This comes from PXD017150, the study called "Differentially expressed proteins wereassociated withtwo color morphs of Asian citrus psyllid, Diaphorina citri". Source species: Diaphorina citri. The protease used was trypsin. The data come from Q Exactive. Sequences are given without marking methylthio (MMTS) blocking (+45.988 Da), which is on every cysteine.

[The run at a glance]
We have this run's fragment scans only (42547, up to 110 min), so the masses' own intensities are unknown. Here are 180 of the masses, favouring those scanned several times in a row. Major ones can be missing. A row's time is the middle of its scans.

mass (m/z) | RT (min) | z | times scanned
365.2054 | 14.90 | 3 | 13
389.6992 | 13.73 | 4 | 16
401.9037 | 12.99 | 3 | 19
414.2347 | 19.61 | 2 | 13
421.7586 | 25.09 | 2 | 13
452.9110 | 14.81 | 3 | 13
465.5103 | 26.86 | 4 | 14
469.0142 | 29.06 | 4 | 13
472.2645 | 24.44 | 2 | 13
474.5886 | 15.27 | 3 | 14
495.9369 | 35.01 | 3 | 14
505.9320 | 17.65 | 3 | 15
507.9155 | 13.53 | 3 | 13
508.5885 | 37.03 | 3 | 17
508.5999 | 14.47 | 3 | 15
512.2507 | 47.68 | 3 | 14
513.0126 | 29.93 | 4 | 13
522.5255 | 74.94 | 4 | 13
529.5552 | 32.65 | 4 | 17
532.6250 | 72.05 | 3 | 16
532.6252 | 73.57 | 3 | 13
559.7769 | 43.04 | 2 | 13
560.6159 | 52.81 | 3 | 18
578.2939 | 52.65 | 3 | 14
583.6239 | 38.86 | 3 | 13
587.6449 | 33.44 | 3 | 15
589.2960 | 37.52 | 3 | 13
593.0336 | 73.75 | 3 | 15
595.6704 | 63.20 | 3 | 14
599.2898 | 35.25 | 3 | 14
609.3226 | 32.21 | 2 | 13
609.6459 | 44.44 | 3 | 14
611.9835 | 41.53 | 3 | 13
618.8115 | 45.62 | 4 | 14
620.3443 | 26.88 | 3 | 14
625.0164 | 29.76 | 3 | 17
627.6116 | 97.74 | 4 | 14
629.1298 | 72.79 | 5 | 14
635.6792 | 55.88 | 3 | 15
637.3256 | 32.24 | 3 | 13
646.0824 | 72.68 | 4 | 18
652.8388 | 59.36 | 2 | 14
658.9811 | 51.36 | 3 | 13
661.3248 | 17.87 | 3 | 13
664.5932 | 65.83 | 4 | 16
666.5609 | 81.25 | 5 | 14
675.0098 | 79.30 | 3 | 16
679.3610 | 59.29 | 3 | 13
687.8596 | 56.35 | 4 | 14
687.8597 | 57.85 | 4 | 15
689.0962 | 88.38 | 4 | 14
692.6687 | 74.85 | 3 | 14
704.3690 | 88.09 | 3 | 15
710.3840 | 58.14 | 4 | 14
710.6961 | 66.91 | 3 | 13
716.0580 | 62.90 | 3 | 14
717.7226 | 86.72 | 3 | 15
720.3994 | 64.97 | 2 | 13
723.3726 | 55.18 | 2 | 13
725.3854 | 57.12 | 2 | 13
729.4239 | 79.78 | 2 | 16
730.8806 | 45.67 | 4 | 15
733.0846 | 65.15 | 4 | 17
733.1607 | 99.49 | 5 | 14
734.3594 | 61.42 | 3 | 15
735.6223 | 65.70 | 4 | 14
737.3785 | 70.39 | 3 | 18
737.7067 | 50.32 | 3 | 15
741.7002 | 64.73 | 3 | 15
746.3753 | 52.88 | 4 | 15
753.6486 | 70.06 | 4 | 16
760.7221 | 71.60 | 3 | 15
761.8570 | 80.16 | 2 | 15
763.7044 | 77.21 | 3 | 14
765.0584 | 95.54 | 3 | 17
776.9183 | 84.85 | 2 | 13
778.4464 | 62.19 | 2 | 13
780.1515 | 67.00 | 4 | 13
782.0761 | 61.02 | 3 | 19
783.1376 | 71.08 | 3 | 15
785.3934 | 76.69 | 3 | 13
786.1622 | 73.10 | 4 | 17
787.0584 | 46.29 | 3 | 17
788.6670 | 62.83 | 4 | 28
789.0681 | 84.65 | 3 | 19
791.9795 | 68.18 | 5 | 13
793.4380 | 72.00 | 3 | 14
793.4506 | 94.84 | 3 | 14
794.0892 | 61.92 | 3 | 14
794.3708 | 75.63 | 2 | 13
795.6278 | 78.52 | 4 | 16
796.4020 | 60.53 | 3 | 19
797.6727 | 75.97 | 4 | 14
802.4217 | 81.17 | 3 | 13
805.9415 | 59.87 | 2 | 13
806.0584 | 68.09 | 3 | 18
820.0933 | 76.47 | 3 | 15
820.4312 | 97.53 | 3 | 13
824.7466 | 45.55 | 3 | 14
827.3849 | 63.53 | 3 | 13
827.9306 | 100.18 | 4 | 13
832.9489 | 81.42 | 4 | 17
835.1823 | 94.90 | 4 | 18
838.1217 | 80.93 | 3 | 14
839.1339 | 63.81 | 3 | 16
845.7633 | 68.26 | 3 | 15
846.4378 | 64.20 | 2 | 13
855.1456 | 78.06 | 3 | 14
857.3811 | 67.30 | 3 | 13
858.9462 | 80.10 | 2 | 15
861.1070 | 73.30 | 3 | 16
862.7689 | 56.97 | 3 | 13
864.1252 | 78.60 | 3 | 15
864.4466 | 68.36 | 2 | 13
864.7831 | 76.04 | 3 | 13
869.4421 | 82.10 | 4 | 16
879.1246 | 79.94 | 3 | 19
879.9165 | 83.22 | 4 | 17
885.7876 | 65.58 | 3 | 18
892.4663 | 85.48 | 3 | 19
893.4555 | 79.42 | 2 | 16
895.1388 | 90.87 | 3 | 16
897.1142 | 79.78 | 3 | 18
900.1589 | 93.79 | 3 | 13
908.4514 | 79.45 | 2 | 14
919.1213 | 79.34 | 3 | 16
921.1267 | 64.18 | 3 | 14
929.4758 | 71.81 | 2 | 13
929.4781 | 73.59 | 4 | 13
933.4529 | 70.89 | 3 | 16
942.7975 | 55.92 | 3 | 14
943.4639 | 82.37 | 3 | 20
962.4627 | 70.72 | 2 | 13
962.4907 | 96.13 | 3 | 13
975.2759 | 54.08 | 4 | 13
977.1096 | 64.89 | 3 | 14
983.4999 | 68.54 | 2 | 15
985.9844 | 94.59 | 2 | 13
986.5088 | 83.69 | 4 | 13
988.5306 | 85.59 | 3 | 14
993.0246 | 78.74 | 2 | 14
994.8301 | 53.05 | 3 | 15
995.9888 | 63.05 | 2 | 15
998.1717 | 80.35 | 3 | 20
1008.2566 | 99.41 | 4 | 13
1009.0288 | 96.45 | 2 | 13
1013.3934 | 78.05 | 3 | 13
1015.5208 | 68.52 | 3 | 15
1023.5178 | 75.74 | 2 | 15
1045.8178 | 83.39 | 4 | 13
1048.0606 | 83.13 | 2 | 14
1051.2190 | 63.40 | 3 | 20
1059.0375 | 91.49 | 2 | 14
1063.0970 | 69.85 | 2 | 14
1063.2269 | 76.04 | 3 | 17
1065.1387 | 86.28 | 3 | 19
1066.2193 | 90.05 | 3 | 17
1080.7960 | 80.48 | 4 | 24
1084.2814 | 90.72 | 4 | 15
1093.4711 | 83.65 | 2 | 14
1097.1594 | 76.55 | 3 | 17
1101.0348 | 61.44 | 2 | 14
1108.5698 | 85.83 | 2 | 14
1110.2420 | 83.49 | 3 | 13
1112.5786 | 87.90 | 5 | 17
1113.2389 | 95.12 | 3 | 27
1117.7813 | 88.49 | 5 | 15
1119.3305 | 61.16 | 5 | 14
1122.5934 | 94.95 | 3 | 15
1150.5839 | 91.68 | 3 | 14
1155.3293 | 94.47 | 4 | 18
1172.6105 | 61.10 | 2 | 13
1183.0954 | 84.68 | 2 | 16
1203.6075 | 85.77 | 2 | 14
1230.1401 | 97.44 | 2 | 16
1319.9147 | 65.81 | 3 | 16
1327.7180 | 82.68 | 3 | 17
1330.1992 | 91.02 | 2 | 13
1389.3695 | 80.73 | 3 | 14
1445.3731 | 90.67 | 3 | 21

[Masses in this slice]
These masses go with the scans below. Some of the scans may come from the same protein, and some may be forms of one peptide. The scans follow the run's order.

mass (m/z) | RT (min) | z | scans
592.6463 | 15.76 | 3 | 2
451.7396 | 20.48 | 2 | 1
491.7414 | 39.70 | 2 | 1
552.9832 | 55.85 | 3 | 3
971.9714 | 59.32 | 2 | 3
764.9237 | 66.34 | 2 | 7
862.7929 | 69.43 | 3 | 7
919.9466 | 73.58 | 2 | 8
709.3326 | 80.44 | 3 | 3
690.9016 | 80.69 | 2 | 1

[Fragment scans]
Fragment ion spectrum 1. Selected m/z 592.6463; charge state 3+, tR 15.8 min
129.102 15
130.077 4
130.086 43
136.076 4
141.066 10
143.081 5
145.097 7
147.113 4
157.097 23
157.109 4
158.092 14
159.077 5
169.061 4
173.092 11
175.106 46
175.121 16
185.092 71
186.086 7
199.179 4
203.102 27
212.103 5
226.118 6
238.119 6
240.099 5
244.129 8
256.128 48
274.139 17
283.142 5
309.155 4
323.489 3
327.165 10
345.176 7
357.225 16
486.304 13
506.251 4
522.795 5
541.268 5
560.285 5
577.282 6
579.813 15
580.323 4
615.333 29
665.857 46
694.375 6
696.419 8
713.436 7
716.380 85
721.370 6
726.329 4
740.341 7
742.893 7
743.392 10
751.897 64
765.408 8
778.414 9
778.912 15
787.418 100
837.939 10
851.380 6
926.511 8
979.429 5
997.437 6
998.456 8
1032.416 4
Explained peaks: 787.418 (y15++) | 716.380 (y13++) | 185.092 (b2-H2O+) | 751.897 (y14++) | 256.128 (b3-H2O+) | 665.857 (y12++) | 175.106 (a2+) | 615.333 (y11++) | 203.102 (b2+) | 274.139 (b3+) | 175.121 (y1+) | 357.225 (y6++) | 778.912 (y15-NH3++) | 579.813 (y10++) | 158.092 (y1-NH3+) | 486.304 (y4+) | 173.092 (internal TA) | 837.939 (y16++) | 743.392 (y14-NH3++) | 327.165 (b4-H2O+) | 778.414 (y15-H2O++) | 244.129 (internal TAA) | 696.419 (y6-NH3+) | 926.511 (y8-NH3+) | 345.176 (b4+) | 186.086 (internal AN) | 145.097 (internal TA-CO) | 742.893 (y14-H2O++) | 713.436 (y6+) | 226.118 (internal TAA-H2O) | 522.795 (y9++) | 143.081 (internal AA) | 157.109 (y1-H2O+)
First choice: TTAATTANTTEARPTIR (very strong, 99%)

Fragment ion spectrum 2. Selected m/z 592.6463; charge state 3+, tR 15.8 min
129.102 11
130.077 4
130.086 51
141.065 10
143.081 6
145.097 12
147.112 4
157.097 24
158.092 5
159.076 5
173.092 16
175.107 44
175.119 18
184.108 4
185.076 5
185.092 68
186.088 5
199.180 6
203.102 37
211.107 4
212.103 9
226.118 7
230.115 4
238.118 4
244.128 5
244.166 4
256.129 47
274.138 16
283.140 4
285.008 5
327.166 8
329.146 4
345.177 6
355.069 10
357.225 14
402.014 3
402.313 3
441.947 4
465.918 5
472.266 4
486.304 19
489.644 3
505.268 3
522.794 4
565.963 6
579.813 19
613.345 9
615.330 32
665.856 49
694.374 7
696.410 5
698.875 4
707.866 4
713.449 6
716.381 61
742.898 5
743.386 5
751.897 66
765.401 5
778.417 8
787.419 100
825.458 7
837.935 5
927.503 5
The same precursor as scan 1 and at about the same time. Shared peaks include scan 1's y9++, y10++, y11++, y12++, y13++, y14++, y15++ and y16++.
Explained peaks: 787.419 (y15++) | 185.092 (b2-H2O+) | 751.897 (y14++) | 716.381 (y13++) | 665.856 (y12++) | 256.129 (b3-H2O+) | 175.107 (a2+) | 203.102 (b2+) | 615.330 (y11++) | 486.304 (y4+) | 579.813 (y10++) | 175.119 (y1+) | 274.138 (b3+) | 173.092 (internal TA) | 357.225 (y6++) | 145.097 (internal TA-CO) | 778.417 (y15-H2O++) | 327.166 (b4-H2O+) | 226.118 (internal TAA-H2O) | 825.458 (y7-NH3+) | 143.081 (internal AA) | 713.449 (y6+) | 345.177 (b4+) | 837.935 (y16++) | 158.092 (y1-NH3+) | 742.898 (y14-H2O++) | 743.386 (y14-NH3++) | 186.088 (internal AN) | 244.128 (internal TAA) | 696.410 (y6-NH3+) | 472.266 (y8++) | 522.794 (y9++) | 707.866 (y13-NH3++)
First choice: TTAATTANTTEARPTIR (very strong, 99%)

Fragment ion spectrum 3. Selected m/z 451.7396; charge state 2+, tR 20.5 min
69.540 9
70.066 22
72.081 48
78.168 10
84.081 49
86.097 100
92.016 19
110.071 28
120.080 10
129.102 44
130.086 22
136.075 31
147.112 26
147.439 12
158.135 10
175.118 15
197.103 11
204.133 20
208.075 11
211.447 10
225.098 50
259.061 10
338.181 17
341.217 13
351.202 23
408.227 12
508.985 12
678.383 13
Explained peaks: 86.097 (imm L/I) | 225.098 (b2+) | 84.081 (imm K-NH3) | 72.081 (imm V) | 129.102 (y1-H2O+) | 110.071 (imm H) | 147.112 (y1+) | 351.202 (y3+) | 130.086 (y1-NH3+) | 204.133 (y2+) | 338.181 (b3+) | 678.383 (y6+) | 408.227 (y7++) | 197.103 (a2+) | 120.080 (imm F)
First choice: SHLVDFGK (very strong, 99%)

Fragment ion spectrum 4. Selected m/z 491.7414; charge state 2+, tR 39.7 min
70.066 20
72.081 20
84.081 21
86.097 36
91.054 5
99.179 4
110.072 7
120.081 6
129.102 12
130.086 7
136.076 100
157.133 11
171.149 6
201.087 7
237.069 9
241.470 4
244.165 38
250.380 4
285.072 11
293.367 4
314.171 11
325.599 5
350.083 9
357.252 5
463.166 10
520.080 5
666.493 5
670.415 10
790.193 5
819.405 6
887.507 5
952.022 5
Explained peaks: 136.076 (imm Y) | 244.165 (y2+) | 86.097 (imm L/I) | 84.081 (imm K-NH3) | 70.066 (imm P) | 129.102 (y1-H2O+) | 314.171 (internal AEI) | 285.072 (a2+) | 463.166 (internal CAEI) | 670.415 (y6+) | 350.083 (internal CAE) | 130.086 (y1-NH3+) | 201.087 (internal AE) | 819.405 (y7+) | 357.252 (y3+)
First choice: YCAEILPK (very strong, 99%)

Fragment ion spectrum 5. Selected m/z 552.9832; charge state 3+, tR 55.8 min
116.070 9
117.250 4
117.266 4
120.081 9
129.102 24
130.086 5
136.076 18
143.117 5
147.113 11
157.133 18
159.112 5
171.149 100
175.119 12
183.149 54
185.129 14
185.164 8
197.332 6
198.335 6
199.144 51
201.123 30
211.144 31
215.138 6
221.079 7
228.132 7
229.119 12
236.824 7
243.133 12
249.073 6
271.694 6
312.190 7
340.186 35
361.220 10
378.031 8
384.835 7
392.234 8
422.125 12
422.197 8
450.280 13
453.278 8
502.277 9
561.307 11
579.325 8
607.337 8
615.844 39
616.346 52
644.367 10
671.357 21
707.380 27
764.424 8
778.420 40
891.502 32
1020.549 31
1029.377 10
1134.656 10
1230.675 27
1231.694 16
Explained peaks: 171.149 (a2+) | 183.149 (internal PL-CO) | 616.346 (y10++ iso1) | 199.144 (b2+) | 778.420 (y6+) | 615.844 (y10++) | 340.186 (internal EPL) | 891.502 (y7+) | 1020.549 (y8+) | 211.144 (internal PL) | 201.123 (internal VE-CO) | 707.380 (y5+) | 1230.675 (y10+) | 129.102 (y1-H2O+) | 671.357 (y11-H2O++) | 157.133 (internal LA-CO) | 185.129 (internal LA) | 450.280 (y3+) | 229.119 (internal VE) | 243.133 (internal LE) | 147.113 (y1+) | 120.081 (imm F) | 579.325 (y4+) | 607.337 (y10-NH3++) | 215.138 (internal LE-CO) | 130.086 (y1-NH3+)
First choice: VVVEPLELAQEFRK (very strong, 99%)

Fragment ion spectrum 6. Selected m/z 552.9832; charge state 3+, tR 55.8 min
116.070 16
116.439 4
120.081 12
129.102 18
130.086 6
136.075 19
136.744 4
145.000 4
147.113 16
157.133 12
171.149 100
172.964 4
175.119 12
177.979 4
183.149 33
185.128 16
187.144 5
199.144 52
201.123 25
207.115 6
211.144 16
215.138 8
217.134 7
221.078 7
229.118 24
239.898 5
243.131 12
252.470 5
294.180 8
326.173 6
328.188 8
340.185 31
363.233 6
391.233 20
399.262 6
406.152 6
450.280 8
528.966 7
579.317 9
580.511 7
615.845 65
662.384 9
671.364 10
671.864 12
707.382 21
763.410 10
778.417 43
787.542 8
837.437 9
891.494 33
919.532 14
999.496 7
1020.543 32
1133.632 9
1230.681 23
The same precursor as scan 5 and at about the same time. The peaks in common include scan 5's y3+, y4+, y5+, y6+, y7+, y8+, y10+ and y10++.
Explained peaks: 171.149 (a2+) | 615.845 (y10++) | 199.144 (b2+) | 778.417 (y6+) | 891.494 (y7+) | 183.149 (internal PL-CO) | 1020.543 (y8+) | 340.185 (internal EPL) | 201.123 (internal VE-CO) | 229.118 (internal VE) | 1230.681 (y10+) | 707.382 (y5+) | 129.102 (y1-H2O+) | 185.128 (internal LA) | 211.144 (internal PL) | 147.113 (y1+) | 157.133 (internal LA-CO) | 243.131 (internal LE) | 120.081 (imm F) | 671.864 (y11-H2O++ iso1) | 671.364 (y11-H2O++) | 579.317 (y4+) | 1133.632 (y9+) | 450.280 (y3+) | 328.188 (internal VVE) | 215.138 (internal LE-CO) | 217.134 (y3-NH3++) | 326.173 (internal VEP) | 130.086 (y1-NH3+)
First choice: VVVEPLELAQEFRK (very strong, 99%)

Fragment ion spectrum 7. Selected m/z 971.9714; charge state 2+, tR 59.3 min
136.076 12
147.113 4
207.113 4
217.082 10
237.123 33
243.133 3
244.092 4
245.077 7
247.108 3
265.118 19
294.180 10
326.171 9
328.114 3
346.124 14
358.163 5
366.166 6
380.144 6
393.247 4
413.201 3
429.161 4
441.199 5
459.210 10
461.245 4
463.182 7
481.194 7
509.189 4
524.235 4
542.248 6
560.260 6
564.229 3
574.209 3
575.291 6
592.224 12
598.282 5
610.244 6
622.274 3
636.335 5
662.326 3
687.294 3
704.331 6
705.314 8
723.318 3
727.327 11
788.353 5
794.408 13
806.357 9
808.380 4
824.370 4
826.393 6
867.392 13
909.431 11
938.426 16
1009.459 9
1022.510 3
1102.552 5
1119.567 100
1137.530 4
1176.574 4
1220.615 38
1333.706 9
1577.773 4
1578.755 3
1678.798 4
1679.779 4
Explained peaks: 1119.567 (y10+) | 1220.615 (y11+) | 237.123 (a2+) | 265.118 (b2+) | 346.124 (internal TDE) | 794.408 (y7+) | 136.076 (imm Y) | 592.224 (b5-H2O+) | 909.431 (y8+) | 294.180 (y2+) | 217.082 (internal TD) | 459.210 (internal TDEL) | 1333.706 (y12+) | 326.171 (internal PLD) | 806.357 (b7-H2O+) | 705.314 (b6-H2O+) | 245.077 (internal DE) | 463.182 (b4-H2O+) | 481.194 (b4+) | 380.144 (internal YTD) | 366.166 (b3+) | 610.244 (b5+) | 636.335 (y5+) | 1102.552 (y10-NH3+) | 358.163 (internal DEL) | 598.282 (internal PLDSAN) | 147.113 (y1+) | 509.189 (internal YTDE) | 1577.773 (y14+) | 393.247 (y3+) | 244.092 (internal NE) | 824.370 (b7+) | 1678.798 (y15+) | 328.114 (internal TDE-H2O) | 247.108 (b2-H2O+) | 413.201 (internal PLDS) | 1022.510 (y9+) | 723.318 (b6+) | 243.133 (internal EL)
First choice: TYTDELTPLDSANEVFK (very strong, 99%)

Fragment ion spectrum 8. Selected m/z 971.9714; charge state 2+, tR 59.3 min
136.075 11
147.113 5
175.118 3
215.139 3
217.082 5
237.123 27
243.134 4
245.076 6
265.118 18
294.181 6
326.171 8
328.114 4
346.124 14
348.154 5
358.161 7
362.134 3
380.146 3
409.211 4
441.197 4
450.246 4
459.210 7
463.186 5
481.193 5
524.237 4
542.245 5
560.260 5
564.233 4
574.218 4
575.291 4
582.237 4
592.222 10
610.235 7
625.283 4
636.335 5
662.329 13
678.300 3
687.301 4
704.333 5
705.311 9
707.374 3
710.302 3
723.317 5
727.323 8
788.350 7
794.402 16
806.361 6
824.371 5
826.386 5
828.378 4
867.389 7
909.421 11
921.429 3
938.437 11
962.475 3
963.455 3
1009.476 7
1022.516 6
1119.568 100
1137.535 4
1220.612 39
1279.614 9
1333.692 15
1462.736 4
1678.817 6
The same precursor as scan 7 and at about the same time. Shared peaks include that scan's y5+, y7+, y8+, y9+, y10+, y11+, y12+ and y15+.
Explained peaks: 1119.568 (y10+) | 1220.612 (y11+) | 237.123 (a2+) | 265.118 (b2+) | 794.402 (y7+) | 1333.692 (y12+) | 346.124 (internal TDE) | 136.075 (imm Y) | 909.421 (y8+) | 592.222 (b5-H2O+) | 705.311 (b6-H2O+) | 326.171 (internal PLD) | 459.210 (internal TDEL) | 358.161 (internal DEL) | 610.235 (b5+) | 806.361 (b7-H2O+) | 1678.817 (y15+) | 294.181 (y2+) | 245.076 (internal DE) | 1022.516 (y9+) | 463.186 (b4-H2O+) | 217.082 (internal TD) | 723.317 (b6+) | 824.371 (b7+) | 636.335 (y5+) | 348.154 (b3-H2O+) | 481.193 (b4+) | 147.113 (y1+) | 582.237 (a5+) | 1462.736 (y13+) | 328.114 (internal TDE-H2O) | 243.134 (internal EL) | 380.146 (internal YTD) | 707.374 (y6+) | 921.429 (b8+) | 963.455 (precursor-NH3++) | 215.139 (internal LT) | 362.134 (internal YTD-H2O)
First choice: TYTDELTPLDSANEVFK (very strong, 99%)

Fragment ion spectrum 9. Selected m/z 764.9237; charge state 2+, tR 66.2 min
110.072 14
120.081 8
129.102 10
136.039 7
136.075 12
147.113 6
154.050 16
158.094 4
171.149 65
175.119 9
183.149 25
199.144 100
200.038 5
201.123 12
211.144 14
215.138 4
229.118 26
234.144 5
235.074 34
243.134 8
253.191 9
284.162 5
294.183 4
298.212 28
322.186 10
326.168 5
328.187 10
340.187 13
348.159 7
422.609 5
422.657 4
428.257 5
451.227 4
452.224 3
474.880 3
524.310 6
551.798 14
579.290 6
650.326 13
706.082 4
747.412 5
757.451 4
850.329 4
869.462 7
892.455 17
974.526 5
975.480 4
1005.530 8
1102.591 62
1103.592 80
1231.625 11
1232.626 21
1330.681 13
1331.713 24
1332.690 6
Relative to scan 5, the neutral mass is about 128.09 Da lighter. Shared peaks include that scan's b2+. Shifted by that mass: scan 5's y3+ to 322.186 (y2+ here), y4+ to 451.227 (y3+ here), y5+ to 579.290 (y4+ here), y6+ to 650.326 (y5+ here), y8+ to 892.455 (y7+ here).
Explained peaks: 199.144 (b2+) | 1103.592 (y9+ iso1) | 171.149 (a2+) | 1102.591 (y9+) | 298.212 (b3+) | 229.118 (internal VE) | 183.149 (internal PL-CO) | 892.455 (y7+) | 211.144 (internal PL) | 551.798 (y9++) | 340.187 (internal EPL) | 650.326 (y5+) | 1330.681 (y11+) | 201.123 (internal VE-CO) | 1231.625 (y10+) | 322.186 (y2+) | 328.187 (internal VVE) | 175.119 (y1+) | 243.134 (internal LE) | 1005.530 (y8+) | 120.081 (imm F) | 579.290 (y4+) | 524.310 (b5+) | 326.168 (internal VEP) | 158.094 (y1-NH3+) | 451.227 (y3+) | 215.138 (internal LE-CO)
First choice: VVVEPLELAQEFR (very strong, 99%)

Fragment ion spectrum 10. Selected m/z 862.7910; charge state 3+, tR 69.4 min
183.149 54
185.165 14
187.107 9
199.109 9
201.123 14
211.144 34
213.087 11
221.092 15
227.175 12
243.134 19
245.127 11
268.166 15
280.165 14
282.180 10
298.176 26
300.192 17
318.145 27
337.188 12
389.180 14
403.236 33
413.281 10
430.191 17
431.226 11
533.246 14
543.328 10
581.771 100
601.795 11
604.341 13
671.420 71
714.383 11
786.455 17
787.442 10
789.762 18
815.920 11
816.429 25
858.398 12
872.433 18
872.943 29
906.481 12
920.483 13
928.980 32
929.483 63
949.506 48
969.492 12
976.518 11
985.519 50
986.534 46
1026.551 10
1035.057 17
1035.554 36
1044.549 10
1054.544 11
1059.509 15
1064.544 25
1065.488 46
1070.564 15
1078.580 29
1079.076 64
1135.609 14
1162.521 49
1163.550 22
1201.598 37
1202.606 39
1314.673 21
Explained peaks: no assignments
First choice: unidentified

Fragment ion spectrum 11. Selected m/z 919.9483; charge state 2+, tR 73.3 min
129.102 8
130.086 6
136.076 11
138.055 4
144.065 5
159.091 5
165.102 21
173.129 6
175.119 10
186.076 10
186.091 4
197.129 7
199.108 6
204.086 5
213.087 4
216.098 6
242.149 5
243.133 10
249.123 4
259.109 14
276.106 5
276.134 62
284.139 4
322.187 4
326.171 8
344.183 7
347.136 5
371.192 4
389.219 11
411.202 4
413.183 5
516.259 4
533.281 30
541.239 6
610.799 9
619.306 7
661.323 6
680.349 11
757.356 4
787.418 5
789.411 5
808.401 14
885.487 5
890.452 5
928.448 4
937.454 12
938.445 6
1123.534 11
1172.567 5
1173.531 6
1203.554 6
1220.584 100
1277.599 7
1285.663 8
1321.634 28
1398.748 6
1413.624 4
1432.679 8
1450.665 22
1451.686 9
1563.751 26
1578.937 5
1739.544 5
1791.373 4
Explained peaks: 1220.584 (y9+) | 276.134 (b2+) | 533.281 (y4+) | 1321.634 (y10+) | 1563.751 (y12+) | 1450.665 (y11+) | 259.109 (b2-NH3+) | 808.401 (y6+) | 937.454 (y7+) | 389.219 (b3+) | 680.349 (y5+) | 1123.534 (y8+) | 175.119 (y1+) | 243.133 (internal LE) | 610.799 (y9++) | 326.171 (internal LET-H2O) | 1432.679 (y11-H2O+) | 344.183 (internal LET) | 619.306 (b5+) | 661.323 (y10++) | 1203.554 (y9-NH3+) | 541.239 (internal PWEQ) | 199.108 (internal TP) | 242.149 (internal QL) | 413.183 (internal PWE) | 159.091 (imm W) | 322.187 (y2+) | 284.139 (internal PW) | 516.259 (y4-NH3+) | 371.192 (internal QLE)
First choice: FQLETPWEQFPNFR (very strong, 99%)

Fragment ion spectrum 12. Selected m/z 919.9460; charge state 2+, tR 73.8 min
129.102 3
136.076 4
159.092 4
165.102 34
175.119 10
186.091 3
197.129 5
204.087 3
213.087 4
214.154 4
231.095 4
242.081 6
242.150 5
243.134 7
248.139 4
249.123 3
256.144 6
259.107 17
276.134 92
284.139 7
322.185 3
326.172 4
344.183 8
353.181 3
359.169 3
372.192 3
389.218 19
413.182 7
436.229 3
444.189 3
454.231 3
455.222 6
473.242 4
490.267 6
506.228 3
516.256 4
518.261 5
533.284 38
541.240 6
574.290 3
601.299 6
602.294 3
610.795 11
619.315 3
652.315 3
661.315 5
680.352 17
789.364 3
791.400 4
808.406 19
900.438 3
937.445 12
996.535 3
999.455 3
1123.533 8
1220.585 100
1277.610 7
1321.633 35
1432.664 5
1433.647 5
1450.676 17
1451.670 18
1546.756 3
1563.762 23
The same precursor as scan 11 and at about the same time. Shared peaks include that scan's y7+, y8+, y9+, y9++, y10+, y10++, y11+ and y12+.
Explained peaks: 1220.585 (y9+) | 276.134 (b2+) | 533.284 (y4+) | 1321.633 (y10+) | 1563.762 (y12+) | 389.218 (b3+) | 808.406 (y6+) | 1451.670 (y11+ iso1) | 259.107 (b2-NH3+) | 680.352 (y5+) | 1450.676 (y11+) | 937.445 (y7+) | 610.795 (y9++) | 175.119 (y1+) | 1123.533 (y8+) | 344.183 (internal LET) | 413.182 (internal PWE) | 284.139 (internal PW) | 243.134 (internal LE) | 256.144 (internal PW-CO) | 490.267 (a4+) | 601.299 (b5-H2O+) | 541.240 (internal PWEQ) | 661.315 (y10++) | 242.150 (internal QL) | 1433.647 (y11-NH3+) | 518.261 (b4+) | 1432.664 (y11-H2O+) | 326.172 (internal LET-H2O) | 159.092 (imm W) | 516.256 (y4-NH3+) | 231.095 (internal ET) | 248.139 (a2+) | 213.087 (internal ET-H2O) | 214.154 (internal QL-CO) | 436.229 (y3+) | 652.315 (y10-H2O++) | 619.315 (b5+) | 372.192 (b3-NH3+) | 359.169 (internal FPN) | 322.185 (y2+) | 444.189 (internal WEQ)
First choice: FQLETPWEQFPNFR (very strong, 99%)

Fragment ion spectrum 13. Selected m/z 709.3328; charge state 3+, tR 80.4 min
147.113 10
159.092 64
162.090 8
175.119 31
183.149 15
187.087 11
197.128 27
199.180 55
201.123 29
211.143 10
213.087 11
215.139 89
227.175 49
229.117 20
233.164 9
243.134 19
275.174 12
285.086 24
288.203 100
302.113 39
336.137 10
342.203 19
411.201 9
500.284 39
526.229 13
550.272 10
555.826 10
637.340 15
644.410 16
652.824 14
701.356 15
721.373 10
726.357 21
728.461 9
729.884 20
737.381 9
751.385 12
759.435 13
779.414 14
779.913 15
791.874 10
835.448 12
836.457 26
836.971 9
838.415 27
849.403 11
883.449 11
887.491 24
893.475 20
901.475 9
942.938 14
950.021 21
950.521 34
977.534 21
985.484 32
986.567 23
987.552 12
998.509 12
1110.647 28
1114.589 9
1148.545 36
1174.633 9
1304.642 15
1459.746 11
Explained peaks: 288.203 (y2+) | 215.139 (a2+) | 159.092 (imm W) | 500.284 (y4+) | 302.113 (internal WD) | 1148.545 (y9+) | 985.484 (y8+) | 175.119 (y1+) | 201.123 (internal DL-CO) | 838.415 (y7+) | 726.357 (y12++) | 229.117 (internal DL) | 243.134 (b2+) | 637.340 (y5+) | 1304.642 (y11+) | 652.824 (y11++) | 526.229 (b4-H2O+) | 751.385 (y6+) | 213.087 (internal PD) | 336.137 (internal MFG) | 791.874 (y13++) | 411.201 (b3-H2O+)
First choice: EIWDMFGVYFSNHPDLR (very strong, 99%)

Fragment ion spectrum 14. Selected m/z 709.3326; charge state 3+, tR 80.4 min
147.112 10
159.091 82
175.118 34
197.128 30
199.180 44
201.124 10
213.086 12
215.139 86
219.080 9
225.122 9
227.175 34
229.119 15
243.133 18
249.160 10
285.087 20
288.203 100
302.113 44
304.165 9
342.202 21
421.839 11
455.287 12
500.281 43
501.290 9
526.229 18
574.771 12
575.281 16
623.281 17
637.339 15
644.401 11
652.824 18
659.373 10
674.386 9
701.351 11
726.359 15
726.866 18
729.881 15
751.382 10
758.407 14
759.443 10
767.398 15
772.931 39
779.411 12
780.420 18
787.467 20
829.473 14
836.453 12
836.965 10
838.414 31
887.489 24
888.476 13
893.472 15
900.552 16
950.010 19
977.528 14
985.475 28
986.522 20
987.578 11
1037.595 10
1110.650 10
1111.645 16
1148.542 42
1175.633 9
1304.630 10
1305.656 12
Same precursor as scan 13 and at about the same time. The peaks in common include scan 13's y5+, y6+, y7+, y8+, y9+, y11+, y11++ and y12++.
Explained peaks: 288.203 (y2+) | 215.139 (a2+) | 159.091 (imm W) | 302.113 (internal WD) | 500.281 (y4+) | 1148.542 (y9+) | 175.118 (y1+) | 838.414 (y7+) | 985.475 (y8+) | 243.133 (b2+) | 526.229 (b4-H2O+) | 726.866 (y12++ iso1) | 652.824 (y11++) | 726.359 (y12++) | 637.339 (y5+) | 229.119 (internal DL) | 574.771 (y9++) | 213.086 (internal PD) | 201.124 (internal DL-CO) | 751.382 (y6+) | 1304.630 (y11+) | 225.122 (b2-H2O+) | 304.165 (internal FGV)
First choice: EIWDMFGVYFSNHPDLR (very strong, 99%)

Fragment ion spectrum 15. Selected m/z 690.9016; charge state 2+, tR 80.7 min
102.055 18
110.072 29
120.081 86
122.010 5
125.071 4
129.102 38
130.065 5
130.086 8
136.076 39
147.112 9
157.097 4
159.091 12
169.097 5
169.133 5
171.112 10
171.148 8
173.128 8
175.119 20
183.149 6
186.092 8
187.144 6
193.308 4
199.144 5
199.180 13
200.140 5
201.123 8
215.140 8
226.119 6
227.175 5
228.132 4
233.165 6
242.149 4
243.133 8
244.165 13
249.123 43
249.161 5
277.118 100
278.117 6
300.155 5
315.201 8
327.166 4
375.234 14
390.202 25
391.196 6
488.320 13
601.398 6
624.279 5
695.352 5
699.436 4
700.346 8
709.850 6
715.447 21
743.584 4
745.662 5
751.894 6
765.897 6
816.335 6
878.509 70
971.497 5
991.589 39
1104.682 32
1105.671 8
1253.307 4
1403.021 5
Explained peaks: 277.118 (b2+) | 120.081 (imm F) | 878.509 (y7+) | 249.123 (a2+) | 136.076 (imm Y) | 991.589 (y8+) | 1104.682 (y9+) | 390.202 (b3+) | 715.447 (y6+) | 175.119 (y1+) | 102.055 (imm E) | 375.234 (y3+) | 488.320 (y4+) | 199.180 (internal II-CO) | 173.128 (internal LS-CO) | 243.133 (internal EI) | 215.140 (internal EI-CO) | 201.123 (internal LS) | 391.196 (internal IYN) | 601.398 (y5+) | 200.140 (internal NL-CO) | 227.175 (internal II) | 228.132 (internal NL)
First choice: FEIIYNLLSLR (very strong, 99%)

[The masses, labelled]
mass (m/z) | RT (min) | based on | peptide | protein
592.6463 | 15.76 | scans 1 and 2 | TTAATTANTTEARPTIR | NADH dehydrogenase [ubiquinone] iron-sulfur protein 3, mitochondrial (A0A1S3D7M0)
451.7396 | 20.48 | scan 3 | SHLVDFGK | NADH dehydrogenase [ubiquinone] iron-sulfur protein 3, mitochondrial (A0A1S3D7M0)
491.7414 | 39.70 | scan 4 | YCAEILPK | NADH dehydrogenase [ubiquinone] iron-sulfur protein 3, mitochondrial (A0A1S3D7M0)
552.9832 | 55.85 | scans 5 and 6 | VVVEPLELAQEFRK | NADH dehydrogenase [ubiquinone] iron-sulfur protein 3, mitochondrial (A0A1S3D7M0)
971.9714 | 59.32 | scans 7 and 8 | TYTDELTPLDSANEVFK | NADH dehydrogenase [ubiquinone] iron-sulfur protein 3, mitochondrial (A0A1S3D7M0)
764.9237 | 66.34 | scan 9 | VVVEPLELAQEFR | NADH dehydrogenase [ubiquinone] iron-sulfur protein 3, mitochondrial (A0A1S3D7M0)
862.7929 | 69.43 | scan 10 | unknown | -
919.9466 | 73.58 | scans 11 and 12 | FQLETPWEQFPNFR | NADH dehydrogenase [ubiquinone] iron-sulfur protein 3, mitochondrial (A0A1S3D7M0)
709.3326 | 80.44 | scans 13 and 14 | EIWDMFGVYFSNHPDLR | NADH dehydrogenase [ubiquinone] iron-sulfur protein 3, mitochondrial (A0A1S3D7M0)
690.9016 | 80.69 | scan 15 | FEIIYNLLSLR | NADH dehydrogenase [ubiquinone] iron-sulfur protein 3, mitochondrial (A0A1S3D7M0)

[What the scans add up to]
- Scans 1, 2, 3, 4, 5, 6, 7, 8, 9, 11, 12, 13, 14 and 15: 9 peptides of NADH dehydrogenase [ubiquinone] iron-sulfur protein 3, mitochondrial (LOC103513123, A0A1S3D7M0). These scans cover residues 28-44, 53-68, 123-133, 142-158, 166-182 and 216-243 of its 265 residues.